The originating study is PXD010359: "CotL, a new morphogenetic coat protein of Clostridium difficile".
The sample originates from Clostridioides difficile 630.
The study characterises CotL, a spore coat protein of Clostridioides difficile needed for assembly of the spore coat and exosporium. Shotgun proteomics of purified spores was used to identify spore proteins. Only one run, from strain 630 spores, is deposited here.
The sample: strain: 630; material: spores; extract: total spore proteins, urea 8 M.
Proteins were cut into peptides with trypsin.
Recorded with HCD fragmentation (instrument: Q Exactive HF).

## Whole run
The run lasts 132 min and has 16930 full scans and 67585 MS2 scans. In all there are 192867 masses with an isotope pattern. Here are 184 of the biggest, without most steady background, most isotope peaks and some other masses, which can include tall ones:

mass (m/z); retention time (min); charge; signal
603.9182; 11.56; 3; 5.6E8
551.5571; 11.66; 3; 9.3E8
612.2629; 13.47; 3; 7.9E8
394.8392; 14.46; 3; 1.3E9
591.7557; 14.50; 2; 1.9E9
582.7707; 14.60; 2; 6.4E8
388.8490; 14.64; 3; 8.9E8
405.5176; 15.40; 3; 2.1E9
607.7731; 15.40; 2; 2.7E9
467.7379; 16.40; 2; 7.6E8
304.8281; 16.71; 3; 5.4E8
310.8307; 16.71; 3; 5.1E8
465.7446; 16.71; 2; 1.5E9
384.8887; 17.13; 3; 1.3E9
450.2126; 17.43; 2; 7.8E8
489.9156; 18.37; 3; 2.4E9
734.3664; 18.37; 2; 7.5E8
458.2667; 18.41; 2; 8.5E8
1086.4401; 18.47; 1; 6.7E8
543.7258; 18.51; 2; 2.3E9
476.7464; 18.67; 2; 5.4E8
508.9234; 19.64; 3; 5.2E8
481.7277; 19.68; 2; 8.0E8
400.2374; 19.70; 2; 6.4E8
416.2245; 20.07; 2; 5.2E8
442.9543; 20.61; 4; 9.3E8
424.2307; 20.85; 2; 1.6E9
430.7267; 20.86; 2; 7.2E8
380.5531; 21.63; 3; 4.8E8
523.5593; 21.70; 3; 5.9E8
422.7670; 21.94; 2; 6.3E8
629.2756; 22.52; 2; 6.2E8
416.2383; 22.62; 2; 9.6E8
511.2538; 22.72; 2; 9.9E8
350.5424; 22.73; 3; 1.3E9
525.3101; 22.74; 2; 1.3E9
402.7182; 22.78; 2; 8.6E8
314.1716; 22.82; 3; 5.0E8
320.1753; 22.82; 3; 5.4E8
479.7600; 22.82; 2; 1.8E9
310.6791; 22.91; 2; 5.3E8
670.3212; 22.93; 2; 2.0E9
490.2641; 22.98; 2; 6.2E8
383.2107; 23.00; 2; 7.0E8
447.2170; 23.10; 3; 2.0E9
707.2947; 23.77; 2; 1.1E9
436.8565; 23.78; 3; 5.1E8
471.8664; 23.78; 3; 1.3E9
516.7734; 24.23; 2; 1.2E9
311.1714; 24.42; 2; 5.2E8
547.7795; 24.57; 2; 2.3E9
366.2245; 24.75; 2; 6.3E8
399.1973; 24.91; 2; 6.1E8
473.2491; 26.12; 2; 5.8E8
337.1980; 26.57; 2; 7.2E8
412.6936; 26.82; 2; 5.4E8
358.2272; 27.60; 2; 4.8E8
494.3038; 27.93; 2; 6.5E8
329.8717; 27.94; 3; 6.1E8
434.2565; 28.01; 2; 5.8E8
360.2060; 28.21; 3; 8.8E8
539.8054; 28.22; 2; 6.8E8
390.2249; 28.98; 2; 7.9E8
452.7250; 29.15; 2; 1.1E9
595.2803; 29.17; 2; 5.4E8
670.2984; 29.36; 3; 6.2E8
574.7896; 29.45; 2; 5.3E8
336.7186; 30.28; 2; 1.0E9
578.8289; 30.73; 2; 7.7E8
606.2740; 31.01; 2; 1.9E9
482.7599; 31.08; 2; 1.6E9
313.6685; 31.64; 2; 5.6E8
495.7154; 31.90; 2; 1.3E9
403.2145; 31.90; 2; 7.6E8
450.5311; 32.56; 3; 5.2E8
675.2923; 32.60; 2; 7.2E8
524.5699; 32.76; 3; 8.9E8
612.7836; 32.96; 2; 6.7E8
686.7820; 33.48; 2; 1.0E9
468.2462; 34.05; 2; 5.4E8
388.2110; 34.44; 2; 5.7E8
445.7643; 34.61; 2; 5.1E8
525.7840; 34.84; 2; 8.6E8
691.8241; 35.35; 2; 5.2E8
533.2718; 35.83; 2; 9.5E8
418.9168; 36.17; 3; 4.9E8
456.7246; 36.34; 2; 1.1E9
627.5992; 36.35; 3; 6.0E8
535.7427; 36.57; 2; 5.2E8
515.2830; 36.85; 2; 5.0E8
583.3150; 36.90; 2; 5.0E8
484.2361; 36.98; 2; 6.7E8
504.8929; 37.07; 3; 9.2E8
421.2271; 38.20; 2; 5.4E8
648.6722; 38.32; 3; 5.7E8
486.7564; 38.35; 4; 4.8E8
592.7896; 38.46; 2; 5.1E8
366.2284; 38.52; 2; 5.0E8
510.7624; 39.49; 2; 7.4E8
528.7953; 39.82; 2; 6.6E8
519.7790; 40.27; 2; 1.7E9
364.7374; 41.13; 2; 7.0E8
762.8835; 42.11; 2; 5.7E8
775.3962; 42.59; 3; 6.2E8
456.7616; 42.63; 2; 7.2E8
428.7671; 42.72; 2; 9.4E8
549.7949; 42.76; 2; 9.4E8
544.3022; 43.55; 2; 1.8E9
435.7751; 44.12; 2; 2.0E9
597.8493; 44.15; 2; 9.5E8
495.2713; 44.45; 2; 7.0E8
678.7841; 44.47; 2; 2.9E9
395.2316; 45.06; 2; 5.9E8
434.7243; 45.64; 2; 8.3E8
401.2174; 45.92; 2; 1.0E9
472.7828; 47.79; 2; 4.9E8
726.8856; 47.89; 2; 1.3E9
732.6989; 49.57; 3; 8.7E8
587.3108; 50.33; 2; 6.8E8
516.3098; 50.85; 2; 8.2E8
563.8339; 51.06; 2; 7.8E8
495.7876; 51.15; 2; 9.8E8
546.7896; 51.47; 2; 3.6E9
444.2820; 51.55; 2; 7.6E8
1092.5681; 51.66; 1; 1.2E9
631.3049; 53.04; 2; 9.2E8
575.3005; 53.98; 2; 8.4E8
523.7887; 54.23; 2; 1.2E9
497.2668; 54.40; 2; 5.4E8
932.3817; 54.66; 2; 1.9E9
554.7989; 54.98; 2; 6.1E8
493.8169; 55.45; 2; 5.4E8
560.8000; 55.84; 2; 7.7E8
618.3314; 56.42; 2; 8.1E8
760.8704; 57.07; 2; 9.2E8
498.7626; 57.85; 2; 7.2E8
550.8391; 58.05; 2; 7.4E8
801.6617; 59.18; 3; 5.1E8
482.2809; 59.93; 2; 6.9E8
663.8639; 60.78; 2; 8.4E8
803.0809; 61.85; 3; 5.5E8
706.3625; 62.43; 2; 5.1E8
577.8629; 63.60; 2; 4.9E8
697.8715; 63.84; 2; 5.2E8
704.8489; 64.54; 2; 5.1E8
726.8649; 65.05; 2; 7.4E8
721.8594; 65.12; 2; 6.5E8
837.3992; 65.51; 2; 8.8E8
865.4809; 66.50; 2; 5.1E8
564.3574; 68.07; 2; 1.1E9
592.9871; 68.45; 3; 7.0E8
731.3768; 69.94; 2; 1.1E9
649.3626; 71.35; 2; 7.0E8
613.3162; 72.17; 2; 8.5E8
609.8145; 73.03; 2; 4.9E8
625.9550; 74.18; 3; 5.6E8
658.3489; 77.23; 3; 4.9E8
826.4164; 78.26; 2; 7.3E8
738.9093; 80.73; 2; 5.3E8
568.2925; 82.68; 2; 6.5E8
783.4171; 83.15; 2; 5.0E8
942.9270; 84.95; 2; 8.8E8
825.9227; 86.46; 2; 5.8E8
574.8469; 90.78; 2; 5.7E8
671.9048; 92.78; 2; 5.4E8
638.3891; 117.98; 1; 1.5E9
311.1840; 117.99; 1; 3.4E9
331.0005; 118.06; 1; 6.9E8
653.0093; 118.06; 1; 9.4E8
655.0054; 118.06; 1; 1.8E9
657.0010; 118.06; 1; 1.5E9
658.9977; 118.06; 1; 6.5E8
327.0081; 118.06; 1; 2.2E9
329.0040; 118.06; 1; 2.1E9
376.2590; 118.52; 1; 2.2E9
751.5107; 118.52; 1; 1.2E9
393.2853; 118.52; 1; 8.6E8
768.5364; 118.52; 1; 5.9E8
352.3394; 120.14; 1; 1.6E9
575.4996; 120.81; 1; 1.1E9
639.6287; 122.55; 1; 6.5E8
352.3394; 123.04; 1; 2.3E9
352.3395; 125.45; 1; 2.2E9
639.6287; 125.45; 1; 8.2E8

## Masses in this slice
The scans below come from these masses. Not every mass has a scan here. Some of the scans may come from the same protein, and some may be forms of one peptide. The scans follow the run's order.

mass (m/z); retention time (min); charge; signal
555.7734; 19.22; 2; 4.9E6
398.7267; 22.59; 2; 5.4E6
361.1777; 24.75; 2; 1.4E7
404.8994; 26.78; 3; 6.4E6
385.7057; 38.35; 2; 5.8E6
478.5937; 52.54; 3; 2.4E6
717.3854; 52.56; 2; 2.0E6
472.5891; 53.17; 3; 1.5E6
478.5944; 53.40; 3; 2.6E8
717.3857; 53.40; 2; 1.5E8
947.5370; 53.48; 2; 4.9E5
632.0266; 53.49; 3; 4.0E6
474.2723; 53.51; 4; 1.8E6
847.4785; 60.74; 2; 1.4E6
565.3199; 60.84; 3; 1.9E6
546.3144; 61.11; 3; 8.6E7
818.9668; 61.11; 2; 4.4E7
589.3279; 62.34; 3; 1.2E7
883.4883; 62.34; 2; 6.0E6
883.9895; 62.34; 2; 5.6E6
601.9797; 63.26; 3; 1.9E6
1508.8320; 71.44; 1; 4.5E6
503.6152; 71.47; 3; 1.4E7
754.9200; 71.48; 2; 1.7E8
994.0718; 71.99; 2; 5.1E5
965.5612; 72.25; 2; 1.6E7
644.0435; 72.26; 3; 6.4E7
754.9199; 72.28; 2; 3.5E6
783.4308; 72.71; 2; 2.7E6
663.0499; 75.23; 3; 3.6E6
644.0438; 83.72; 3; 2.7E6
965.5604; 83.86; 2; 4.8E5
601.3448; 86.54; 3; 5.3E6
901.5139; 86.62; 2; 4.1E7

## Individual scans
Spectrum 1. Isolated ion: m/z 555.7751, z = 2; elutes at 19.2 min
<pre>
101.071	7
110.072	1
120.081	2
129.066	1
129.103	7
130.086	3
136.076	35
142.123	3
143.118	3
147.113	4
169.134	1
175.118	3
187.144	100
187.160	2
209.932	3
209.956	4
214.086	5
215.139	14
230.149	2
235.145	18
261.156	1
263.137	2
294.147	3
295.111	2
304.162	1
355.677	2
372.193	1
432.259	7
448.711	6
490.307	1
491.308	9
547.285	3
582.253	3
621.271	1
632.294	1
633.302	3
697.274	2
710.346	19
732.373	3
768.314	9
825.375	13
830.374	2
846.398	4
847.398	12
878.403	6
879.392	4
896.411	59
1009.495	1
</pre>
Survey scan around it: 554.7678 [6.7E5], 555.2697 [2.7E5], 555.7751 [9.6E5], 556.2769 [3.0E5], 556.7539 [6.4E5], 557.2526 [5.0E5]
Assigned peaks: 147.113 = y1, 432.259 = y3, 547.285 = y4, 710.346 = y5, 355.677 = y5 2+, 825.375 = y6, 896.411 = y7, 448.711 = y7 2+, 1009.495 = y8, 215.139 = b2, 129.103 = y1-H2O, 130.086 = y1-NH3, 878.403 = y7-H2O, 879.392 = y7-NH3, 187.144 = a2, 136.076 = imm(Y)
Best candidate: TIADYDREK
P(correct): 99%
Protein: Ferredoxin--NADP(+) reductase subunit alpha (CD630_15360, Q18C55)

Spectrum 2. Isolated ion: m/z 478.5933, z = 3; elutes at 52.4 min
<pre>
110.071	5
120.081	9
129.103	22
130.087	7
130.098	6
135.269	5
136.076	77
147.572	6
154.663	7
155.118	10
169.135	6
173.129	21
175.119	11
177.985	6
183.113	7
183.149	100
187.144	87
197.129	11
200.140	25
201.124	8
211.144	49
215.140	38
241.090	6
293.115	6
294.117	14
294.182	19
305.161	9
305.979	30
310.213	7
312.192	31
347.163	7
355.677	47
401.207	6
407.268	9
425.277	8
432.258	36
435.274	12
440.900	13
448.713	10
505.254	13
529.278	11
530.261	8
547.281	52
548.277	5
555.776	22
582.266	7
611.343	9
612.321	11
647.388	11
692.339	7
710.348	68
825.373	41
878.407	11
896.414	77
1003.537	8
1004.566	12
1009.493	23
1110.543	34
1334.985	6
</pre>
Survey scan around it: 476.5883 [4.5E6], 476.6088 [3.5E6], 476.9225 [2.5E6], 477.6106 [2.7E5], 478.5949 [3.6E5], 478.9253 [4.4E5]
Relative to scan 1, this peptide measures about 323.22 Da heavier. Shared peaks include scan 1's y3, y4, y5, y5 2+, y6, y7, y7 2+ and y8.
Assigned peaks: 432.258 = y3, 547.281 = y4, 710.348 = y5, 355.677 = y5 2+, 825.373 = y6, 896.414 = y7, 448.713 = y7 2+, 1009.493 = y8, 505.254 = y8 2+, 1110.543 = y9, 555.776 = y9 2+, 612.321 = y10 2+, 440.900 = y11 3+, 211.144 = b2, 425.277 = b4, 129.103 = y1-H2O, 130.087 = y1-NH3, 529.278 = y4-H2O, 530.261 = y4-NH3, 692.339 = y5-H2O, 347.163 = y5-NH3 2+, 878.407 = y7-H2O, 407.268 = b4-H2O, 183.149 = a2, 187.144 = int. LT-CO, 197.129 = int. LT-H2O, 215.140 = int. LT, 294.182 = int. PLT-H2O, 312.192 = int. PLT, 401.207 = int. TIAD, 611.343 = int. PLTIAD, 136.076 = imm(Y)
Best candidate: IPLTIADYDREK
P(correct): 99%
Protein: Ferredoxin--NADP(+) reductase subunit alpha (CD630_15360, Q18C55)

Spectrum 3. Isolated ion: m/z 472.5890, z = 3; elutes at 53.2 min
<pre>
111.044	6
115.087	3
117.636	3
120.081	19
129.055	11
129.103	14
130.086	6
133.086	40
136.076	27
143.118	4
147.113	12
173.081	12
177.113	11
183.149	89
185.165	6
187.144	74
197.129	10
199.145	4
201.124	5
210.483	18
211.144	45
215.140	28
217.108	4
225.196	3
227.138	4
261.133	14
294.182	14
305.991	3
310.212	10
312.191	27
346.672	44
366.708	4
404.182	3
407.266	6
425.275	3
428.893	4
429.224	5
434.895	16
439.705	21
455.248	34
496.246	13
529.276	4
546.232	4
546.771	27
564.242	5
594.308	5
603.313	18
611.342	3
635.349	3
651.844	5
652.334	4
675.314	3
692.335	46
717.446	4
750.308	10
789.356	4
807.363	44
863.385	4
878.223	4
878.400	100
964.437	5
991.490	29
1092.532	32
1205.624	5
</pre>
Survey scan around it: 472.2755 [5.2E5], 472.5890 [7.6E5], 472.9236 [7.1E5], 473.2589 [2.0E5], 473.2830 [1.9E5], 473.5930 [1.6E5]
Relative to scan 2, the neutral mass is about 18.01 Da lighter. Recurring here: scan 2's b2 and b4. Moved by the same mass, divided by the ion's charge: that scan's y4 to 529.276, y5 to 692.335, y5 2+ to 346.672, y6 to 807.363, y7 to 878.400.
Assigned peaks: 147.113 = y1, 529.276 = y4, 692.335 = y5, 346.672 = y5 2+, 807.363 = y6, 404.182 = y6 2+, 878.400 = y7, 439.705 = y7 2+, 991.490 = y8, 496.246 = y8 2+, 1092.532 = y9, 546.771 = y9 2+, 1205.624 = y10, 603.313 = y10 2+, 651.844 = y11 2+, 434.895 = y11 3+, 211.144 = b2, 425.275 = b4, 129.103 = y1-H2O, 130.086 = y1-NH3, 675.314 = y5-NH3, 789.356 = y6-H2O, 594.308 = y10-H2O 2+, 407.266 = b4-H2O, 183.149 = a2, 187.144 = int. LT-CO, 197.129 = int. LT-H2O, 215.140 = int. LT, 294.182 = int. PLT-H2O, 312.191 = int. PLT, 546.232 = int. YD[-18.0106]RE, 611.342 = int. PLTIAD, 136.076 = imm(Y)
Best candidate: IPLTIADYD[-18.0106]REK
P(correct): 70%
Runners-up: IPLTIADYDRE[-18.0106]K, probability 15%
Protein: Ferredoxin--NADP(+) reductase subunit alpha (CD630_15360, Q18C55)

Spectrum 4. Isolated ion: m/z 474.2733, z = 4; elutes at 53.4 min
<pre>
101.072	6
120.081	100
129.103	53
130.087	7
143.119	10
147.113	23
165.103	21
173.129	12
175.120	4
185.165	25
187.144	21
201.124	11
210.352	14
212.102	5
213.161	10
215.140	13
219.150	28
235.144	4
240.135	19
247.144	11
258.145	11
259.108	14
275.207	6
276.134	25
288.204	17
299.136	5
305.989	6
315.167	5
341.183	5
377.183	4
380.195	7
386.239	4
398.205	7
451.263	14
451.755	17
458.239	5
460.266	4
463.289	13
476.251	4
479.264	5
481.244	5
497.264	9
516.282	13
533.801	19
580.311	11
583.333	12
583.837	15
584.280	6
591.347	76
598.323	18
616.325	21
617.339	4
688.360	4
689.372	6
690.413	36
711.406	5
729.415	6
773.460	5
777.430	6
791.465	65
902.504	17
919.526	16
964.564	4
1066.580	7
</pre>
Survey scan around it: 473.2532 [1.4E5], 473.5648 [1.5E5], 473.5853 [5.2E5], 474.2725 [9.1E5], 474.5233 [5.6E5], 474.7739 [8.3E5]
Assigned peaks: 147.113 = y1, 275.207 = y2, 463.289 = y4, 591.347 = y6, 690.413 = y7, 791.465 = y8, 919.526 = y9, 460.266 = y9 2+, 1066.580 = y10, 533.801 = y10 2+, 583.333 = y11 2+, 258.145 = b2, 315.167 = b3, 616.325 = b6, 729.415 = b7, 129.103 = y1-H2O, 130.087 = y1-NH3, 773.460 = y8-H2O, 902.504 = y9-NH3, 451.263 = y9-H2O 2+, 451.755 = y9-NH3 2+, 240.135 = b2-H2O, 398.205 = b4-H2O, 598.323 = b6-H2O, 711.406 = b7-H2O, 173.129 = int. TV-CO, 185.165 = int. IV-CO, 187.144 = int. TI-CO, 201.124 = int. TV, 213.161 = int. IV, 215.140 = int. TI, 219.150 = int. VF-CO, 247.144 = int. VF, 276.134 = int. FQ, 377.183 = int. FQT, 386.239 = int. KGTV, 476.251 = int. VFQT, 101.072 = imm(Q), 120.081 = imm(F), 583.837 = y11 2+ isotope
Best candidate: EKGTVTIVFQTVGASTKK
P(correct): 99%
Protein: Ferredoxin--NADP(+) reductase subunit alpha (CD630_15360, Q18C55)

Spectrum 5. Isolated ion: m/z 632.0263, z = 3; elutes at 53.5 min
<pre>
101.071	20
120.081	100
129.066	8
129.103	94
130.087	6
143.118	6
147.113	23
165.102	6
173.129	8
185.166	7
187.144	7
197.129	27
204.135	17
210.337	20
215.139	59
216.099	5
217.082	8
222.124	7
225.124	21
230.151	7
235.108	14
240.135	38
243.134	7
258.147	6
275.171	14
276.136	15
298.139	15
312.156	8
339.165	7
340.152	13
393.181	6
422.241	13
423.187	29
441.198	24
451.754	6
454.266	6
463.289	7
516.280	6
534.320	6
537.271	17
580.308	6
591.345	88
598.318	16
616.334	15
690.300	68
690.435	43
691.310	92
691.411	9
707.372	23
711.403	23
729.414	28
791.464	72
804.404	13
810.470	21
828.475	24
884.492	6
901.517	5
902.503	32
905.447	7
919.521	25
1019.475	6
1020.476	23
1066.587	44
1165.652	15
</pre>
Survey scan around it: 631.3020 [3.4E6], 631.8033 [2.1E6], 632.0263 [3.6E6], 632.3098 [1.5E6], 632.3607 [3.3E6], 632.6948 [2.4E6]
The same neutral mass as scan 4, at another charge and at about the same time. Shared peaks include that scan's b6, b7, y1, y4, y6, y8, y9 and y10.
Assigned peaks: 147.113 = y1, 463.289 = y4, 534.320 = y5, 591.345 = y6, 791.464 = y8, 919.521 = y9, 1066.587 = y10, 1165.652 = y11, 258.147 = b2, 616.334 = b6, 729.414 = b7, 828.475 = b8, 129.103 = y1-H2O, 130.087 = y1-NH3, 901.517 = y9-H2O, 902.503 = y9-NH3, 451.754 = y9-NH3 2+, 240.135 = b2-H2O, 298.139 = b3-NH3, 598.318 = b6-H2O, 711.403 = b7-H2O, 810.470 = b8-H2O, 230.151 = a2, 129.066 = int. GA, 187.144 = int. TI-CO, 197.129 = int. TI-H2O, 215.139 = int. TI, 216.099 = int. GAS, 276.136 = int. FQ, 101.071 = imm(Q), 120.081 = imm(F)
Best candidate: EKGTVTIVFQTVGASTKK
P(correct): 99%
Protein: Ferredoxin--NADP(+) reductase subunit alpha (CD630_15360, Q18C55)

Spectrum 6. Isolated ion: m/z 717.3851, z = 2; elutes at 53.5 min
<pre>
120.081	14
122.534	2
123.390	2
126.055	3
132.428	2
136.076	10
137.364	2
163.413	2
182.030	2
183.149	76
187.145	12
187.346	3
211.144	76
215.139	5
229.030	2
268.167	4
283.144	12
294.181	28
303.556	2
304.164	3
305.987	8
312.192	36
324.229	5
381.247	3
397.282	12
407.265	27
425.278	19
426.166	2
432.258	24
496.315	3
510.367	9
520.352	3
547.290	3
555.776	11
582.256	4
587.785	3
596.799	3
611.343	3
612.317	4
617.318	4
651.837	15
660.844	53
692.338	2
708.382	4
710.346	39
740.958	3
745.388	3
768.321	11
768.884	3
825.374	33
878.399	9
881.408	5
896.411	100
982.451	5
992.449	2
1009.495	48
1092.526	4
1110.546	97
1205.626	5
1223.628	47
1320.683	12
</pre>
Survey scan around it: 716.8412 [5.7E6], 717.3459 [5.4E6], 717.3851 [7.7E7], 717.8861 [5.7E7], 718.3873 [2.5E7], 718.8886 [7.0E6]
The same neutral mass as scan 2, at another charge. The peaks in common include that scan's y4, y5, y6, y7, y8, y9, y9 2+ and y10 2+.
Assigned peaks: 432.258 = y3, 547.290 = y4, 710.346 = y5, 825.374 = y6, 896.411 = y7, 1009.495 = y8, 1110.546 = y9, 555.776 = y9 2+, 1223.628 = y10, 612.317 = y10 2+, 1320.683 = y11, 660.844 = y11 2+, 211.144 = b2, 324.229 = b3, 425.278 = b4, 692.338 = y5-H2O, 878.399 = y7-H2O, 1092.526 = y9-H2O, 1205.626 = y10-H2O, 651.837 = y11-H2O 2+, 407.265 = b4-H2O, 520.352 = b5-H2O, 183.149 = a2, 397.282 = a4, 708.382 = parent-H2O 2+, 187.145 = int. LT-CO, 215.139 = int. LT, 294.181 = int. PLT-H2O, 312.192 = int. PLT, 496.315 = int. PLTIA, 611.343 = int. PLTIAD, 136.076 = imm(Y)
Best candidate: IPLTIADYDREK
P(correct): 99%
Protein: Ferredoxin--NADP(+) reductase subunit alpha (CD630_15360, Q18C55)

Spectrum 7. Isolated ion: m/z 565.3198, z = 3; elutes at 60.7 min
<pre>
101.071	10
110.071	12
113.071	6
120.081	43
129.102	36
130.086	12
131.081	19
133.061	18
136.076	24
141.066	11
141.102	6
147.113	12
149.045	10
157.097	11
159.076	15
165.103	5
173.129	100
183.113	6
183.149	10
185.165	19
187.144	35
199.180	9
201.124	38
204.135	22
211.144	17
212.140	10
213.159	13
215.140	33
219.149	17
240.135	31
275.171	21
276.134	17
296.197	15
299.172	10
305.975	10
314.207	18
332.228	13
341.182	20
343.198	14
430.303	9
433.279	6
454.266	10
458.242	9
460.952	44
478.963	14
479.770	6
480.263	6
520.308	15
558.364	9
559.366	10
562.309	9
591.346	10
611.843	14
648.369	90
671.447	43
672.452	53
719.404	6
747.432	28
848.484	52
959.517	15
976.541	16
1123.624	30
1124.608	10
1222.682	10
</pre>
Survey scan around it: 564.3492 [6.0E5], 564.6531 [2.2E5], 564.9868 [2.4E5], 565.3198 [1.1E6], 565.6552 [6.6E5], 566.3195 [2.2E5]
Assigned peaks: 147.113 = y1, 332.228 = y2, 433.279 = y3, 520.308 = y4, 591.346 = y5, 648.369 = y6, 747.432 = y7, 848.484 = y8, 976.541 = y9, 1123.624 = y10, 562.309 = y10 2+, 1222.682 = y11, 611.843 = y11 2+, 159.076 = b2, 129.102 = y1-H2O, 130.086 = y1-NH3, 959.517 = y9-NH3, 479.770 = y9-H2O 2+, 480.263 = y9-NH3 2+, 141.066 = b2-H2O, 240.135 = b3-H2O, 341.182 = b4-H2O, 454.266 = b5-H2O, 131.081 = a2, 296.197 = int. VTI-H2O, 314.207 = int. VTI, 101.071 = imm(Q), 120.081 = imm(F)
Best candidate: GTVTIVFQTVGASTK[+57.0215]K
P(correct): 75%
Protein: Ferredoxin--NADP(+) reductase subunit alpha (CD630_15360, Q18C55), if the peptide is right

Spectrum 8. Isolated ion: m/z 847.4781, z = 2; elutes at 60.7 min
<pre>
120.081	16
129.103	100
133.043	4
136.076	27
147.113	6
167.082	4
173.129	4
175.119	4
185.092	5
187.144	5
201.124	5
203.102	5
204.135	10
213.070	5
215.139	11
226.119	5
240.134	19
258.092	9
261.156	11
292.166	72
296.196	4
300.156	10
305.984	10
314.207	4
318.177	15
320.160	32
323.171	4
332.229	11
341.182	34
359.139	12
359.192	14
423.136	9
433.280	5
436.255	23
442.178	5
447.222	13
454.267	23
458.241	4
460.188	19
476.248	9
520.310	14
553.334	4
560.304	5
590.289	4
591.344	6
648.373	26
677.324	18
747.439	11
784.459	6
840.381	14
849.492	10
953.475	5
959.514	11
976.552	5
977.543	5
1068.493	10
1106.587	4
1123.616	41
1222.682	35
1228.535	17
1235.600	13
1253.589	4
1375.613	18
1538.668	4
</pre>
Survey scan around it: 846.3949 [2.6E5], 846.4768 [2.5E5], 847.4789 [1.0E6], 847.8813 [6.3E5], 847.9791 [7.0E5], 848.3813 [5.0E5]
Assigned peaks: 147.113 = y1, 332.229 = y2, 433.280 = y3, 520.310 = y4, 591.344 = y5, 648.373 = y6, 747.439 = y7, 976.552 = y9, 1123.616 = y10, 1222.682 = y11, 359.192 = b4, 129.103 = y1-H2O, 959.514 = y9-NH3, 1106.587 = y10-NH3, 240.134 = b3-H2O, 341.182 = b4-H2O, 454.267 = b5-H2O, 553.334 = b6-H2O, 296.196 = int. VTI-H2O, 314.207 = int. VTI, 120.081 = imm(F)
Best candidate: GTVTIVFQTVGASTK[+57.0215]K
P(correct): 75%
Protein: Ferredoxin--NADP(+) reductase subunit alpha (CD630_15360, Q18C55), if the peptide is right

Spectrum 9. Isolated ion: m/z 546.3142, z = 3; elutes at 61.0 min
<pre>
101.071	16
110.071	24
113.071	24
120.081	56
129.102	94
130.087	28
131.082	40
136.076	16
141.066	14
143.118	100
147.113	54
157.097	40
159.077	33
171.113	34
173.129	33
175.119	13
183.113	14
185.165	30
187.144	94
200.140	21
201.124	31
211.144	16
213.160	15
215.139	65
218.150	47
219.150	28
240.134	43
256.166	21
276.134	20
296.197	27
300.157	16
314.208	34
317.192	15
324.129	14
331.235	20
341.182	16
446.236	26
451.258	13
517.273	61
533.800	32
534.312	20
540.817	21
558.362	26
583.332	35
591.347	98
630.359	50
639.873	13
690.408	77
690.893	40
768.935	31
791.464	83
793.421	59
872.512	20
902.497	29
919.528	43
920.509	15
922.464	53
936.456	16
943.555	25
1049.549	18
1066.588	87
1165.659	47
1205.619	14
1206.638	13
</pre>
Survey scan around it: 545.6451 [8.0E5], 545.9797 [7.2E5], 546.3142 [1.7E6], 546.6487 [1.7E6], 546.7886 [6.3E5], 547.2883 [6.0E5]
Compared with scan 5, the neutral mass is about 257.14 Da lighter. Recurring here: scan 5's y1, y6, y8, y9, y10 and y11.
Assigned peaks: 147.113 = y1, 591.347 = y6, 690.408 = y7, 791.464 = y8, 919.528 = y9, 1066.588 = y10, 533.800 = y10 2+, 1165.659 = y11, 583.332 = y11 2+, 639.873 = y12 2+, 159.077 = b2, 129.102 = y1-H2O, 130.087 = y1-NH3, 902.497 = y9-NH3, 451.258 = y9-H2O 2+, 141.066 = b2-H2O, 240.134 = b3-H2O, 341.182 = b4-H2O, 131.082 = a2, 296.197 = int. VTI-H2O, 314.208 = int. VTI, 101.071 = imm(Q), 120.081 = imm(F)
Best candidate: GTVTIVFQTVGASTKK
P(correct): 99%
Protein: Ferredoxin--NADP(+) reductase subunit alpha (CD630_15360, Q18C55)
Looks chimeric with: GIEYLAEAAR [z=2] - 171.113 = b2, 175.119 = y1, 300.157 = b3, 317.192 = y3, 446.236 = y4, 517.273 = y5, 630.359 = y6, 793.421 = y7, 922.464 = y8

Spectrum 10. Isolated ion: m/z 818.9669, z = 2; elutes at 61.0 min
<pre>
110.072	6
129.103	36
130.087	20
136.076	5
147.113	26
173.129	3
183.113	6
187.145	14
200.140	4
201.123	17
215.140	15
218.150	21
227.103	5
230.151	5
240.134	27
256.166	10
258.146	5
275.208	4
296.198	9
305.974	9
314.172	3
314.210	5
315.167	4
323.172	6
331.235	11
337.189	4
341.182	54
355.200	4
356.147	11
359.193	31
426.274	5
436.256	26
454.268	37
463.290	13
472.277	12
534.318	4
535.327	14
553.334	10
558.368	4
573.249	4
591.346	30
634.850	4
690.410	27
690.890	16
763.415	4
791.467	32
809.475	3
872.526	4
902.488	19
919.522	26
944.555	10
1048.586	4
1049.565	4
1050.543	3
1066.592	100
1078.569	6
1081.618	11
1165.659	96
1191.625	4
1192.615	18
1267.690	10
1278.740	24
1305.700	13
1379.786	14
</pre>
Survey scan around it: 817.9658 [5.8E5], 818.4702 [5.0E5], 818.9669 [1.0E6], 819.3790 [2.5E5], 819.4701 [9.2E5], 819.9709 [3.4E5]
Same neutral mass as scan 9, in a different charge state and at about the same time. Shared peaks include that scan's y1, y6, y7, y8, y9, y10 and y11.
Assigned peaks: 147.113 = y1, 275.208 = y2, 463.290 = y4, 591.346 = y6, 690.410 = y7, 791.467 = y8, 919.522 = y9, 1066.592 = y10, 1165.659 = y11, 1278.740 = y12, 1379.786 = y13, 258.146 = b3, 359.193 = b4, 472.277 = b5, 129.103 = y1-H2O, 130.087 = y1-NH3, 902.488 = y9-NH3, 1048.586 = y10-H2O, 1049.565 = y10-NH3, 240.134 = b3-H2O, 341.182 = b4-H2O, 454.268 = b5-H2O, 553.334 = b6-H2O, 230.151 = a3, 173.129 = int. TV-CO, 183.113 = int. TV-H2O, 187.145 = int. TI-CO, 201.123 = int. TV, 215.140 = int. TI, 296.198 = int. VTI-H2O, 314.210 = int. VTI, 315.167 = int. VGAS
Best candidate: GTVTIVFQTVGASTKK
P(correct): 99%
Protein: Ferredoxin--NADP(+) reductase subunit alpha (CD630_15360, Q18C55)

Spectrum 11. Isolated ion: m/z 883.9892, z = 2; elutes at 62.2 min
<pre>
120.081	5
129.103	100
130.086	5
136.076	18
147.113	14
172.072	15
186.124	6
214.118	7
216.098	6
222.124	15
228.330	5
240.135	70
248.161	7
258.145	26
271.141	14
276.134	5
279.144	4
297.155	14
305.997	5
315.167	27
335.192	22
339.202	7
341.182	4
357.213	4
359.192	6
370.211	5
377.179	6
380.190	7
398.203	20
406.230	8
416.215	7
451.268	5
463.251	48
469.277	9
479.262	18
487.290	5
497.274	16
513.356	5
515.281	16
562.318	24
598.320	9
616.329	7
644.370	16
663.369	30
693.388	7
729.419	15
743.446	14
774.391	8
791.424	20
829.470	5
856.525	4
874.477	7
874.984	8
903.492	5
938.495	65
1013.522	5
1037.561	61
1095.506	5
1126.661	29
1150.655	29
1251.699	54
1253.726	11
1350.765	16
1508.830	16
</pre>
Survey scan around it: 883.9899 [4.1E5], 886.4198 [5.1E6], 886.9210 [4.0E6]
Assigned peaks: 147.113 = y1, 248.161 = y2, 335.192 = y3, 406.230 = y4, 463.251 = y5, 562.318 = y6, 663.369 = y7, 791.424 = y8, 938.495 = y9, 1037.561 = y10, 1150.655 = y11, 1251.699 = y12, 1350.765 = y13, 1508.830 = y15, 258.145 = b2, 315.167 = b3, 416.215 = b4, 515.281 = b5, 616.329 = b6, 729.419 = b7, 129.103 = y1-H2O, 130.086 = y1-NH3, 774.391 = y8-NH3, 240.135 = b2-H2O, 297.155 = b3-H2O, 398.203 = b4-H2O, 497.274 = b5-H2O, 598.320 = b6-H2O, 487.290 = a5, 874.477 = parent-H2O 2+, 874.984 = parent-NH3 2+, 186.124 = int. KG, 216.098 = int. GAS, 276.134 = int. FQ, 359.192 = int. GTVT, 377.179 = int. FQT, 120.081 = imm(F)
Best candidate: EKGTVTIVFQTVGASTK at M+1
P(correct): 99%
Protein: Ferredoxin--NADP(+) reductase subunit alpha (CD630_15360, Q18C55)

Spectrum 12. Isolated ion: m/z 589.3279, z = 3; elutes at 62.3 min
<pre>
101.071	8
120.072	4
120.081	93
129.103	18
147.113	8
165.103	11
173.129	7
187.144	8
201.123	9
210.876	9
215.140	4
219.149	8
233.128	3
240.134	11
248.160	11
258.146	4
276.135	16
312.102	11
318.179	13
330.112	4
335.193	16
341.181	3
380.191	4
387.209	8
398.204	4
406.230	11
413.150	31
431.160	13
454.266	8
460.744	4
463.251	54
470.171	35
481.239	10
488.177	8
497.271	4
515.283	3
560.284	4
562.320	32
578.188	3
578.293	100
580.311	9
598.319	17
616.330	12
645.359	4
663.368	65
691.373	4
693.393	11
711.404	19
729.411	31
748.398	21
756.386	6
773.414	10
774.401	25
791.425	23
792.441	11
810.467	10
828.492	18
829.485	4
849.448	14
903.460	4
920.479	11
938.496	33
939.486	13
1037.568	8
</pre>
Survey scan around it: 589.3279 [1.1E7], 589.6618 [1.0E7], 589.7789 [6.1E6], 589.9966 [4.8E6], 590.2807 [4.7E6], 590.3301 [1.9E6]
Relative to scan 5, the neutral mass is about 128.10 Da lighter. The peaks in common include that scan's b2, b6, b7 and y1. Moved by the same mass: scan 5's y4 to 335.193 (y3 here), y5 to 406.230 (y4 here), y6 to 463.251 (y5 here), y8 to 663.368 (y7 here), y9 to 791.425 (y8 here).
Assigned peaks: 147.113 = y1, 248.160 = y2, 335.193 = y3, 406.230 = y4, 463.251 = y5, 562.320 = y6, 663.368 = y7, 791.425 = y8, 938.496 = y9, 1037.568 = y10, 258.146 = b2, 515.283 = b5, 616.330 = b6, 729.411 = b7, 129.103 = y1-H2O, 645.359 = y7-H2O, 773.414 = y8-H2O, 774.401 = y8-NH3, 387.209 = y8-H2O 2+, 920.479 = y9-H2O, 460.744 = y9-H2O 2+, 240.134 = b2-H2O, 398.204 = b4-H2O, 497.271 = b5-H2O, 598.319 = b6-H2O, 711.404 = b7-H2O, 810.467 = b8-H2O, 173.129 = int. TV-CO, 187.144 = int. TI-CO, 201.123 = int. TV, 215.140 = int. TI, 276.135 = int. FQ, 101.071 = imm(Q), 120.081 = imm(F)
Best candidate: EKGTVTIVFQTVGASTK
P(correct): 99%
Protein: Ferredoxin--NADP(+) reductase subunit alpha (CD630_15360, Q18C55)

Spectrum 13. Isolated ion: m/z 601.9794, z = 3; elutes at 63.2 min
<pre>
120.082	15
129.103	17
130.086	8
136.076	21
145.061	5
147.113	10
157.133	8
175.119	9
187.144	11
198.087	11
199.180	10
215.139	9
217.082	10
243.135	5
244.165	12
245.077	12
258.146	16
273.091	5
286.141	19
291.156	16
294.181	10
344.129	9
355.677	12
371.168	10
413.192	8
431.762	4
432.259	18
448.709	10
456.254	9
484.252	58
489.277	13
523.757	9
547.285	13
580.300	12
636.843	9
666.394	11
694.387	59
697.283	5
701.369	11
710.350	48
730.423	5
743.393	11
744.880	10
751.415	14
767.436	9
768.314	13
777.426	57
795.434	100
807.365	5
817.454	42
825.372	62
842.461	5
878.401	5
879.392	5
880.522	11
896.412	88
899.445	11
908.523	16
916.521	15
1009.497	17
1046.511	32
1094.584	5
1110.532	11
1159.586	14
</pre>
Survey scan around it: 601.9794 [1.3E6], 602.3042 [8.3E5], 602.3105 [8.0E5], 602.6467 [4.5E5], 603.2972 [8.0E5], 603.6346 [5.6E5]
Against scan 2, this peptide measures about 370.16 Da heavier. Recurring here: scan 2's y4, y5, y5 2+, y6, y7, y7 2+, y8 and y9. Shifted by that mass: that scan's b4 to 795.434 (b7 here).
Assigned peaks: 147.113 = y1, 432.259 = y3, 547.285 = y4, 710.350 = y5, 355.677 = y5 2+, 825.372 = y6, 413.192 = y6 2+, 896.412 = y7, 448.709 = y7 2+, 1009.497 = y8, 1110.532 = y9, 371.168 = b3, 484.252 = b4, 291.156 = b5 2+, 694.387 = b6, 795.434 = b7, 908.523 = b8, 1094.584 = b10, 129.103 = y1-H2O, 130.086 = y1-NH3, 258.146 = y2-H2O, 807.365 = y6-H2O, 878.401 = y7-H2O, 879.392 = y7-NH3, 777.426 = b7-H2O, 456.254 = a4, 666.394 = a6, 880.522 = a8, 187.144 = int. LT-CO, 215.139 = int. LT, 136.076 = imm(Y)
Best candidate: [+27.9949]-GERIPLTIADYDREK
P(correct): 80%
Protein: Ferredoxin--NADP(+) reductase subunit alpha (CD630_15360, Q18C55), if the peptide is right

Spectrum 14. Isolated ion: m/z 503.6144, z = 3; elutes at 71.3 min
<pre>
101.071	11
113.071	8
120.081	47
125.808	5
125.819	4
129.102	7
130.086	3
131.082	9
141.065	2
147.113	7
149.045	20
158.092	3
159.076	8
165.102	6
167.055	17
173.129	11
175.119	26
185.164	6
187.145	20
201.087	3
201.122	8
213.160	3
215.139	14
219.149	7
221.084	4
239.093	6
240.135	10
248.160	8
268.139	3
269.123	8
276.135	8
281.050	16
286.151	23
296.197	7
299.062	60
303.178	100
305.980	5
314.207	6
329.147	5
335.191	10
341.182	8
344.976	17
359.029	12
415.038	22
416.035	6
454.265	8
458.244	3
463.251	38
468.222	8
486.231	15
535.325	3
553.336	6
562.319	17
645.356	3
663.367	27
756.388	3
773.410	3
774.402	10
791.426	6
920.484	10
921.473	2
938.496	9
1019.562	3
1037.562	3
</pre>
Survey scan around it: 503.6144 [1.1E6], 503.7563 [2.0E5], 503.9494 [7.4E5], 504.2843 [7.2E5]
Compared with scan 10, this peptide measures about 128.10 Da lighter. The peaks in common include that scan's y1. Moved by the same mass: that scan's y4 to 335.191 (y3 here), y6 to 463.251 (y5 here), y7 to 562.319 (y6 here), y8 to 663.367 (y7 here), y9 to 791.426 (y8 here).
Assigned peaks: 147.113 = y1, 248.160 = y2, 335.191 = y3, 463.251 = y5, 562.319 = y6, 663.367 = y7, 791.426 = y8, 938.496 = y9, 1037.562 = y10, 159.076 = b2, 129.102 = y1-H2O, 130.086 = y1-NH3, 645.356 = y7-H2O, 773.410 = y8-H2O, 774.402 = y8-NH3, 920.484 = y9-H2O, 921.473 = y9-NH3, 141.065 = b2-H2O, 240.135 = b3-H2O, 341.182 = b4-H2O, 454.265 = b5-H2O, 553.336 = b6-H2O, 131.082 = a2, 296.197 = int. VTI-H2O, 314.207 = int. VTI, 101.071 = imm(Q), 120.081 = imm(F)
Best candidate: GTVTIVFQTVGASTK
P(correct): 99%
Protein: Ferredoxin--NADP(+) reductase subunit alpha (CD630_15360, Q18C55)

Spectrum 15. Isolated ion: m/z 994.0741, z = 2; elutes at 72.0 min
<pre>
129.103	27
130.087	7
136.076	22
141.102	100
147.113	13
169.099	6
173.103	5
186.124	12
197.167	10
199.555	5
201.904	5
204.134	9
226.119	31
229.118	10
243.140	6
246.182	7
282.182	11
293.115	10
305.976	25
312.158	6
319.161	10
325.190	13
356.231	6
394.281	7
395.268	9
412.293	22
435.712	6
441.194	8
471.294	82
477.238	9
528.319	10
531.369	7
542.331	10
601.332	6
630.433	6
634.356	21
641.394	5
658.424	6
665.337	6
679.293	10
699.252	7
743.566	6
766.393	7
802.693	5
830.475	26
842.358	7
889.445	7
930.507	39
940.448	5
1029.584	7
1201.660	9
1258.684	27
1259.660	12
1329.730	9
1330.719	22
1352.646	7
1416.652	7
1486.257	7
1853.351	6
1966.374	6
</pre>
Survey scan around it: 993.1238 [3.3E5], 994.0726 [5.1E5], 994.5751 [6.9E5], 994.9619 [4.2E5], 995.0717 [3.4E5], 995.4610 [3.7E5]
Assigned peaks: 147.113 = y1, 246.182 = y2, 471.294 = y4, 634.356 = y5, 830.475 = y7, 1201.660 = y12, 601.332 = y12 2+, 1258.684 = y13, 1329.730 = y14, 186.124 = b1, 412.293 = b3, 658.424 = b5, 129.103 = y1-H2O, 130.087 = y1-NH3, 356.231 = y3-H2O, 282.182 = b2-NH3, 394.281 = b3-H2O, 395.268 = b3-NH3, 542.331 = b4-NH3, 630.433 = a5, 325.190 = int. PQV, 136.076 = imm(Y)
Best candidate: [+57.0215]-KILFVAGGVGSAPVYPQVK
P(correct): 60%
Runners-up: K[+57.0215]ILFVAGGVGSAPVYPQVK, probability 25%
Protein: Ferredoxin--NADP(+) reductase subunit alpha (CD630_15360, Q18C55)

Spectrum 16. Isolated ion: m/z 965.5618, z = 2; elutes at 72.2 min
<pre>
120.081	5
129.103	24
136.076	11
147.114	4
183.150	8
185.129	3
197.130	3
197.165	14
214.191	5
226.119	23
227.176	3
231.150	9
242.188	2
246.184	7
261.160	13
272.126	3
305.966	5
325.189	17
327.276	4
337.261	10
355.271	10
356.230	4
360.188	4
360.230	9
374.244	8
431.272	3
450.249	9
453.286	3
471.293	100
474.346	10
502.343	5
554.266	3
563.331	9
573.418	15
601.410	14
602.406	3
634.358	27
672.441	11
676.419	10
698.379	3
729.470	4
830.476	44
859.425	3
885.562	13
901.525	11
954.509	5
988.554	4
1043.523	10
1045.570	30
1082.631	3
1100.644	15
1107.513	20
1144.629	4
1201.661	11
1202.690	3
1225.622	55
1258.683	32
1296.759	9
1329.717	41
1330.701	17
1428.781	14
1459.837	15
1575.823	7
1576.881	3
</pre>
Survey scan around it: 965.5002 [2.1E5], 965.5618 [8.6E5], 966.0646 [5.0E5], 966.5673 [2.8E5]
Assigned peaks: 147.114 = y1, 246.184 = y2, 374.244 = y3, 471.293 = y4, 634.358 = y5, 830.476 = y7, 901.525 = y8, 988.554 = y9, 1045.570 = y10, 1144.629 = y11, 1201.661 = y12, 1258.683 = y13, 1329.717 = y14, 1428.781 = y15, 1575.823 = y16, 242.188 = b2, 355.271 = b3, 502.343 = b4, 601.410 = b5, 672.441 = b6, 729.470 = b7, 885.562 = b9, 1100.644 = b12, 1296.759 = b14, 1459.837 = b15, 129.103 = y1-H2O, 356.230 = y3-H2O, 453.286 = y4-H2O, 337.261 = b3-H2O, 1082.631 = b12-H2O, 214.191 = a2, 327.276 = a3, 474.346 = a4, 573.418 = a5, 197.130 = int. PV, 226.119 = int. PQ, 227.176 = int. IL, 261.160 = int. LF, 325.189 = int. PQV, 360.230 = int. LFV, 120.081 = imm(F), 136.076 = imm(Y)
Best candidate: KILFVAGGVGSAPVYPQVK
P(correct): 99%
Protein: Ferredoxin--NADP(+) reductase subunit alpha (CD630_15360, Q18C55)

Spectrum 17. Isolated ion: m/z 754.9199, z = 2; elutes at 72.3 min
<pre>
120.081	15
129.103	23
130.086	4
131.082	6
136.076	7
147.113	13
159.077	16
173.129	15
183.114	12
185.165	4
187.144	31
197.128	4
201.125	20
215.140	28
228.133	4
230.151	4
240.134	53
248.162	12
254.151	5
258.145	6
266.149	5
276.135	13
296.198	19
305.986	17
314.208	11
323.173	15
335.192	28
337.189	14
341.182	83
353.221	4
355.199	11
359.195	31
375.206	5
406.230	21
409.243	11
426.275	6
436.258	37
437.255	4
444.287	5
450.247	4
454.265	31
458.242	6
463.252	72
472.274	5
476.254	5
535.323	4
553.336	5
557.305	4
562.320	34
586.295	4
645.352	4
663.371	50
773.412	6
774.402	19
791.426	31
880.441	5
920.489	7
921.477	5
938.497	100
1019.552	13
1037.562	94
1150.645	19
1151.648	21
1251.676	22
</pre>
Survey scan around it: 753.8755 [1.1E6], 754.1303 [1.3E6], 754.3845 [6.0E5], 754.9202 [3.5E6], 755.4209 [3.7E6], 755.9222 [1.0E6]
Same neutral mass as scan 14, at another charge. Recurring here: scan 14's y2, y3, y5, y6, y7, y8, y9 and y10.
Assigned peaks: 147.113 = y1, 248.162 = y2, 335.192 = y3, 406.230 = y4, 463.252 = y5, 562.320 = y6, 663.371 = y7, 791.426 = y8, 938.497 = y9, 1037.562 = y10, 1150.645 = y11, 159.077 = b2, 258.145 = b3, 359.195 = b4, 472.274 = b5, 129.103 = y1-H2O, 130.086 = y1-NH3, 645.352 = y7-H2O, 773.412 = y8-H2O, 774.402 = y8-NH3, 920.489 = y9-H2O, 921.477 = y9-NH3, 1019.552 = y10-H2O, 240.134 = b3-H2O, 341.182 = b4-H2O, 454.265 = b5-H2O, 553.336 = b6-H2O, 131.082 = a2, 230.151 = a3, 173.129 = int. TV-CO, 183.114 = int. TV-H2O, 187.144 = int. TI-CO, 197.128 = int. TI-H2O, 201.125 = int. TV, 215.140 = int. TI, 228.133 = int. VGA, 276.135 = int. FQ, 296.198 = int. VTI-H2O, 314.208 = int. VTI, 375.206 = int. VFQ, 476.254 = int. VFQT, 120.081 = imm(F), 1151.648 = y11 isotope
Best candidate: GTVTIVFQTVGASTK
P(correct): 99%
Protein: Ferredoxin--NADP(+) reductase subunit alpha (CD630_15360, Q18C55)

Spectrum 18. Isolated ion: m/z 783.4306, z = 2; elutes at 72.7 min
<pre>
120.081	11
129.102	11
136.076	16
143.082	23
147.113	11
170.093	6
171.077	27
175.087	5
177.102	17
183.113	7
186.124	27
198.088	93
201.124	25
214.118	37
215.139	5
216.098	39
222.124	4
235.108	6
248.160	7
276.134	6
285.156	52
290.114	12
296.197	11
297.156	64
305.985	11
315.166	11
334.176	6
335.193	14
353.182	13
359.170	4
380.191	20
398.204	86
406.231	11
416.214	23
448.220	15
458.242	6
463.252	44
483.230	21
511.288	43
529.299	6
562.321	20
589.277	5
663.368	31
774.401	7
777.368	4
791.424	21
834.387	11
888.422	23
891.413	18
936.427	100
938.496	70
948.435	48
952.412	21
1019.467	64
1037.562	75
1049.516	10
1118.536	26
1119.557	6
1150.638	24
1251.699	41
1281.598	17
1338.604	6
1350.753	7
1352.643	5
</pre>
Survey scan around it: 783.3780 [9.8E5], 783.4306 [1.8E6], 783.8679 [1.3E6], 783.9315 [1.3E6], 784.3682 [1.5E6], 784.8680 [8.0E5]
Against scan 17, this peptide measures about 57.02 Da heavier. Shared peaks include that scan's y4, y5, y6, y7, y8, y9, y10 and y11. Shifted by that mass: that scan's b2 to 216.098, b3 to 315.166, b4 to 416.214, b5 to 529.299.
Assigned peaks: 147.113 = y1, 248.160 = y2, 335.193 = y3, 406.231 = y4, 463.252 = y5, 562.321 = y6, 663.368 = y7, 791.424 = y8, 938.496 = y9, 1037.562 = y10, 1150.638 = y11, 1251.699 = y12, 1350.753 = y13, 216.098 = b2, 315.166 = b3, 416.214 = b4, 529.299 = b5, 129.102 = y1-H2O, 774.401 = y8-NH3, 198.088 = b2-H2O, 297.156 = b3-H2O, 398.204 = b4-H2O, 511.288 = b5-H2O, 183.113 = int. TV-H2O, 201.124 = int. TV, 215.139 = int. TI, 276.134 = int. FQ, 120.081 = imm(F)
Best candidate: [+57.0215]-GTVTIVFQTVGASTK
P(correct): 70%
Protein: Ferredoxin--NADP(+) reductase subunit alpha (CD630_15360, Q18C55), if the peptide is right

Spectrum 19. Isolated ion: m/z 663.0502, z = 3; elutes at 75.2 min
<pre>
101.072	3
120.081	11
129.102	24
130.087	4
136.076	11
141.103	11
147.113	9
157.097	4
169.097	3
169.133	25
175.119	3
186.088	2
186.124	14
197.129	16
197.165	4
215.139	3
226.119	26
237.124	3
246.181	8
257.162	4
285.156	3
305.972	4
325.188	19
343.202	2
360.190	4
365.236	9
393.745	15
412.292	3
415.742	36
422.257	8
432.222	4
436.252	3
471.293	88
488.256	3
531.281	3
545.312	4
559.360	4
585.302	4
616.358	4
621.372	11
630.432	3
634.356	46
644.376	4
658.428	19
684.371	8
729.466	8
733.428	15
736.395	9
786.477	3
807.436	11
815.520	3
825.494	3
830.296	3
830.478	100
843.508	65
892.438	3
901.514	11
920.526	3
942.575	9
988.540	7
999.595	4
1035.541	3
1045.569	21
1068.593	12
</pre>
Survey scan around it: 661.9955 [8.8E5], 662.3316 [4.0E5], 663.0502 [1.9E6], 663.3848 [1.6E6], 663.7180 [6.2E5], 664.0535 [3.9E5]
Compared with scan 16, the neutral mass is about 57.02 Da heavier. Recurring here: scan 16's y1, y2, y4, y5, y7, y8, y9 and y10. Moved by the same mass: scan 16's b3 to 412.292, b4 to 559.360, b5 to 658.428, b6 to 729.466, b9 to 942.575.
Assigned peaks: 147.113 = y1, 246.181 = y2, 471.293 = y4, 634.356 = y5, 733.428 = y6, 830.478 = y7, 415.742 = y7 2+, 901.514 = y8, 988.540 = y9, 1045.569 = y10, 186.124 = b1, 412.292 = b3, 559.360 = b4, 658.428 = b5, 729.466 = b6, 365.236 = b6 2+, 393.745 = b7 2+, 843.508 = b8, 422.257 = b8 2+, 942.575 = b9, 999.595 = b10, 129.102 = y1-H2O, 130.087 = y1-NH3, 141.103 = b2-H2O 2+, 825.494 = b8-H2O, 630.432 = a5, 157.097 = int. GV, 169.097 = int. AP, 169.133 = int. PV-CO, 186.088 = int. AGG, 197.129 = int. PV, 226.119 = int. PQ, 285.156 = int. VAGG, 325.188 = int. PQV, 360.190 = int. PVY, 585.302 = int. PVYPQ, 684.371 = int. PVYPQV, 101.072 = imm(Q), 120.081 = imm(F), 136.076 = imm(Y)
Best candidate: [+57.0215]-KILFVAGGVGSAPVYPQVK
P(correct): 75%
Runners-up: K[+57.0215]ILFVAGGVGSAPVYPQVK, probability 15%
Protein: Ferredoxin--NADP(+) reductase subunit alpha (CD630_15360, Q18C55)

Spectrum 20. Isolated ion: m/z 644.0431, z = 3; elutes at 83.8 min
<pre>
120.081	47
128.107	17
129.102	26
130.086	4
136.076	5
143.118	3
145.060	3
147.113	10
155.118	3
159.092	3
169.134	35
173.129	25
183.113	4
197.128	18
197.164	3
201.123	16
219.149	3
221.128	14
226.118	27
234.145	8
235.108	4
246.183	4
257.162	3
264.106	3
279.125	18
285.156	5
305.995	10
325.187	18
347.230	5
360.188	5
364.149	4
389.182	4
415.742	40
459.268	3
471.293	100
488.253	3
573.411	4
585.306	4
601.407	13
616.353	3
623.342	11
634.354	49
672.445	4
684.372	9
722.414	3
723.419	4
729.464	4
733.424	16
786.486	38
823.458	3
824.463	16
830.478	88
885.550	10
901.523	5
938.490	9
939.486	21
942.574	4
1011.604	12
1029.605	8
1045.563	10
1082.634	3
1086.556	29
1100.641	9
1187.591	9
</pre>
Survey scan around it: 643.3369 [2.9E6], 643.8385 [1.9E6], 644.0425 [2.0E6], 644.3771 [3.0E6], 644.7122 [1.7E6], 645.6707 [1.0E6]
Same neutral mass as scan 16, in a different charge state, but 12 min later. The peaks in common include scan 16's b12, y1, y2, y4, y5, y7, y8 and y10.
Assigned peaks: 147.113 = y1, 246.183 = y2, 471.293 = y4, 634.354 = y5, 733.424 = y6, 830.478 = y7, 415.742 = y7 2+, 901.523 = y8, 1045.563 = y10, 601.407 = b5, 672.445 = b6, 729.464 = b7, 786.486 = b8, 885.550 = b9, 942.574 = b10, 1029.605 = b11, 1100.641 = b12, 129.102 = y1-H2O, 130.086 = y1-NH3, 169.134 = b3-H2O 2+, 1011.604 = b11-H2O, 1082.634 = b12-H2O, 573.411 = a5, 145.060 = int. GS, 197.128 = int. PV, 226.118 = int. PQ, 285.156 = int. VAGG, 325.187 = int. PQV, 360.188 = int. PVY, 389.182 = int. YPQ, 488.253 = int. VYPQ, 585.306 = int. PVYPQ, 684.372 = int. PVYPQV, 120.081 = imm(F), 136.076 = imm(Y)
Best candidate: KILFVAGGVGSAPVYPQVK
P(correct): 99%
Protein: Ferredoxin--NADP(+) reductase subunit alpha (CD630_15360, Q18C55)

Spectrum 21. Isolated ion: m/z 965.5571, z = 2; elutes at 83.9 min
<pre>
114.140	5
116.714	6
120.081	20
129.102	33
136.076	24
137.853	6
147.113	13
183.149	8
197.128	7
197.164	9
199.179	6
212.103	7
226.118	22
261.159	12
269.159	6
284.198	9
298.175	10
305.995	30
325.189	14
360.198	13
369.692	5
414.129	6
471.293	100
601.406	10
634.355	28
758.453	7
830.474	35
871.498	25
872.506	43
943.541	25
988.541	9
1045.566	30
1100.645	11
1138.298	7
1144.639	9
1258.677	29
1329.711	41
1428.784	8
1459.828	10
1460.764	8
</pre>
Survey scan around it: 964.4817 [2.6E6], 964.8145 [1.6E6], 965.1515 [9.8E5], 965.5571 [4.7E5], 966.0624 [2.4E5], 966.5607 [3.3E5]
Same neutral mass as scan 20, at another charge and at about the same time. Recurring here: scan 20's b5, b12, y1, y4, y5, y7 and y10.
Assigned peaks: 147.113 = y1, 471.293 = y4, 634.355 = y5, 830.474 = y7, 988.541 = y9, 1045.566 = y10, 1144.639 = y11, 1258.677 = y13, 1329.711 = y14, 1428.784 = y15, 601.406 = b5, 1100.645 = b12, 1459.828 = b15, 129.102 = y1-H2O, 197.128 = int. PV, 226.118 = int. PQ, 261.159 = int. LF, 325.189 = int. PQV, 120.081 = imm(F), 136.076 = imm(Y)
Best candidate: KILFVAGGVGSAPVYPQVK
P(correct): 99%
Protein: Ferredoxin--NADP(+) reductase subunit alpha (CD630_15360, Q18C55)

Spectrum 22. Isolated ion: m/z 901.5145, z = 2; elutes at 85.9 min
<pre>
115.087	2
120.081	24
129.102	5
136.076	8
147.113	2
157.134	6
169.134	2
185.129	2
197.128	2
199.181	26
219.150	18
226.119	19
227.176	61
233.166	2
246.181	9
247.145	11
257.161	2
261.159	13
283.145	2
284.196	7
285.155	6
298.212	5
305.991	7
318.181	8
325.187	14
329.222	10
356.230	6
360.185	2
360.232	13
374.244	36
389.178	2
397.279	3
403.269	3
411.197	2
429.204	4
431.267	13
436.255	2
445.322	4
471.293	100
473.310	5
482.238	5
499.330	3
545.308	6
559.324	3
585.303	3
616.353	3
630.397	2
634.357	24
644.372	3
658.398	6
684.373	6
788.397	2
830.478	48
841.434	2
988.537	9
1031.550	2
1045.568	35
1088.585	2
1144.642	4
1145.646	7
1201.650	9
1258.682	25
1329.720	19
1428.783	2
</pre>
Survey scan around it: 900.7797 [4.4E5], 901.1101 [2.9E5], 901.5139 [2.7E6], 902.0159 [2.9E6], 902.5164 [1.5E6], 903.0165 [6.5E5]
Against scan 21, this peptide measures about 128.09 Da lighter. Shared peaks include that scan's y4, y5, y7, y9, y10, y11, y13 and y14. Shifted by that mass: that scan's b5 to 473.310 (b4 here).
Assigned peaks: 147.113 = y1, 246.181 = y2, 471.293 = y4, 634.357 = y5, 830.478 = y7, 988.537 = y9, 1045.568 = y10, 1144.642 = y11, 1201.650 = y12, 1258.682 = y13, 1329.720 = y14, 227.176 = b2, 374.244 = b3, 473.310 = b4, 658.398 = b7, 1428.783 = b15, 129.102 = y1-H2O, 356.230 = b3-H2O, 199.181 = a2, 630.397 = a7, 169.134 = int. PV-CO, 197.128 = int. PV, 219.150 = int. FV-CO, 226.119 = int. PQ, 233.166 = int. LF-CO, 247.145 = int. FV, 261.159 = int. LF, 285.155 = int. VAGG, 318.181 = int. FVA, 325.187 = int. PQV, 360.232 = int. LFV, 431.267 = int. LFVA, 585.303 = int. PVYPQ, 684.373 = int. PVYPQV, 120.081 = imm(F), 136.076 = imm(Y)
Best candidate: ILFVAGGVGSAPVYPQVK
P(correct): 99%
Protein: Ferredoxin--NADP(+) reductase subunit alpha (CD630_15360, Q18C55)

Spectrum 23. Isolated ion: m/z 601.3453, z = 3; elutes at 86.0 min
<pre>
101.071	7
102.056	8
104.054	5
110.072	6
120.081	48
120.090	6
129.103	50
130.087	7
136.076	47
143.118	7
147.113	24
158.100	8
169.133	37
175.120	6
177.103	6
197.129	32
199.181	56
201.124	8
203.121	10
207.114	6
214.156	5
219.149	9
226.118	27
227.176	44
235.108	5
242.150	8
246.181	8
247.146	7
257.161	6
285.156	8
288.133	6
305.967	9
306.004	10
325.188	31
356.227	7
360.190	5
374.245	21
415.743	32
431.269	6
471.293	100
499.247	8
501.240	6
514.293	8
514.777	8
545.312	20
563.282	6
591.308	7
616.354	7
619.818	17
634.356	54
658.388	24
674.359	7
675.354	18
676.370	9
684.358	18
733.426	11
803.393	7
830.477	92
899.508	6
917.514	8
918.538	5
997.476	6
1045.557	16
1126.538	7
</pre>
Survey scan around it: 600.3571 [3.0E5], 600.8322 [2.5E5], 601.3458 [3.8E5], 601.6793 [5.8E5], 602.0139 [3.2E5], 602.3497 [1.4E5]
Same neutral mass as scan 22, in a different charge state and at about the same time. Shared peaks include that scan's b2, b3, b7, y1, y2, y4, y5 and y7.
Assigned peaks: 147.113 = y1, 246.181 = y2, 471.293 = y4, 634.356 = y5, 733.426 = y6, 830.477 = y7, 415.743 = y7 2+, 227.176 = b2, 374.245 = b3, 658.388 = b7, 129.103 = y1-H2O, 130.087 = y1-NH3, 356.227 = y3-H2O, 514.777 = y10-NH3 2+, 199.181 = a2, 169.133 = int. PV-CO, 197.129 = int. PV, 219.149 = int. FV-CO, 226.118 = int. PQ, 247.146 = int. FV, 285.156 = int. VAGG, 325.188 = int. PQV, 360.190 = int. PVY, 431.269 = int. LFVA, 101.071 = imm(Q), 120.081 = imm(F), 136.076 = imm(Y)
Best candidate: ILFVAGGVGSAPVYPQVK
P(correct): 99%
Protein: Ferredoxin--NADP(+) reductase subunit alpha (CD630_15360, Q18C55)

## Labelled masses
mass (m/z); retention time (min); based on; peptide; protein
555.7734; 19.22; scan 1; TIADYDREK; Ferredoxin--NADP(+) reductase subunit alpha (Q18C55)
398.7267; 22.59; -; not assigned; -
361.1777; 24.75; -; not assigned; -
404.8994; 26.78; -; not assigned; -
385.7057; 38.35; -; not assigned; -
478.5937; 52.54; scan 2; IPLTIADYDREK; Ferredoxin--NADP(+) reductase subunit alpha (Q18C55)
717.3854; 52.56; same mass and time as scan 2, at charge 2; IPLTIADYDREK; Ferredoxin--NADP(+) reductase subunit alpha (Q18C55)
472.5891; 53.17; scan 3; IPLTIADYD[-18.0106]REK (site uncertain); Ferredoxin--NADP(+) reductase subunit alpha (Q18C55)
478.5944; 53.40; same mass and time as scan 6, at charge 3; IPLTIADYDREK; Ferredoxin--NADP(+) reductase subunit alpha (Q18C55)
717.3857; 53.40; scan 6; IPLTIADYDREK; Ferredoxin--NADP(+) reductase subunit alpha (Q18C55)
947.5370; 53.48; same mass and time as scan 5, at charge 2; EKGTVTIVFQTVGASTKK; Ferredoxin--NADP(+) reductase subunit alpha (Q18C55)
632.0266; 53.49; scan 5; EKGTVTIVFQTVGASTKK; Ferredoxin--NADP(+) reductase subunit alpha (Q18C55)
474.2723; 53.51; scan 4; EKGTVTIVFQTVGASTKK; Ferredoxin--NADP(+) reductase subunit alpha (Q18C55)
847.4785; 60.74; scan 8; GTVTIVFQTVGASTK[+57.0215]K (uncertain); Ferredoxin--NADP(+) reductase subunit alpha (Q18C55), if the peptide is right
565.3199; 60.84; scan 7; GTVTIVFQTVGASTK[+57.0215]K (uncertain); Ferredoxin--NADP(+) reductase subunit alpha (Q18C55), if the peptide is right
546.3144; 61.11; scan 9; GTVTIVFQTVGASTKK; Ferredoxin--NADP(+) reductase subunit alpha (Q18C55)
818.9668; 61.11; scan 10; GTVTIVFQTVGASTKK; Ferredoxin--NADP(+) reductase subunit alpha (Q18C55)
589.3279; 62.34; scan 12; EKGTVTIVFQTVGASTK; Ferredoxin--NADP(+) reductase subunit alpha (Q18C55)
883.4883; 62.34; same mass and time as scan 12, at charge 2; EKGTVTIVFQTVGASTK; Ferredoxin--NADP(+) reductase subunit alpha (Q18C55)
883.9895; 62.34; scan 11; EKGTVTIVFQTVGASTK at M+1; Ferredoxin--NADP(+) reductase subunit alpha (Q18C55)
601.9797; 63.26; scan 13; [+27.9949]-GERIPLTIADYDREK (uncertain); Ferredoxin--NADP(+) reductase subunit alpha (Q18C55), if the peptide is right
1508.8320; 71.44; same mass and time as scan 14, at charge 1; GTVTIVFQTVGASTK; Ferredoxin--NADP(+) reductase subunit alpha (Q18C55)
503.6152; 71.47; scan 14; GTVTIVFQTVGASTK; Ferredoxin--NADP(+) reductase subunit alpha (Q18C55)
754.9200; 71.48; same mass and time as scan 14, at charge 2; GTVTIVFQTVGASTK; Ferredoxin--NADP(+) reductase subunit alpha (Q18C55)
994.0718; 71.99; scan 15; [+57.0215]-KILFVAGGVGSAPVYPQVK (site uncertain); Ferredoxin--NADP(+) reductase subunit alpha (Q18C55)
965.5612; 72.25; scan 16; KILFVAGGVGSAPVYPQVK; Ferredoxin--NADP(+) reductase subunit alpha (Q18C55)
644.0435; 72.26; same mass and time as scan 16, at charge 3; KILFVAGGVGSAPVYPQVK; Ferredoxin--NADP(+) reductase subunit alpha (Q18C55)
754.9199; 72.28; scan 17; GTVTIVFQTVGASTK; Ferredoxin--NADP(+) reductase subunit alpha (Q18C55)
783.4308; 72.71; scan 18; [+57.0215]-GTVTIVFQTVGASTK (uncertain); Ferredoxin--NADP(+) reductase subunit alpha (Q18C55), if the peptide is right
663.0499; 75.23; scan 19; [+57.0215]-KILFVAGGVGSAPVYPQVK (site uncertain); Ferredoxin--NADP(+) reductase subunit alpha (Q18C55)
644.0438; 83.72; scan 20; KILFVAGGVGSAPVYPQVK; Ferredoxin--NADP(+) reductase subunit alpha (Q18C55)
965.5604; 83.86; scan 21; KILFVAGGVGSAPVYPQVK; Ferredoxin--NADP(+) reductase subunit alpha (Q18C55)
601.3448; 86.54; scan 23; ILFVAGGVGSAPVYPQVK; Ferredoxin--NADP(+) reductase subunit alpha (Q18C55)
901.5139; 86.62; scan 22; ILFVAGGVGSAPVYPQVK; Ferredoxin--NADP(+) reductase subunit alpha (Q18C55)

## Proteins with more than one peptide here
- Scans 1, 2, 3, 4, 5, 6, 9, 10, 11, 12, 14, 15, 16, 17, 19, 20, 21, 22 and 23: 8 peptides of Ferredoxin--NADP(+) reductase subunit alpha (CD630_15360, Q18C55). These scans cover residues 46-73 and 108-126 of its 297 residues. Scans 7, 8, 13 and 18 may belong here too.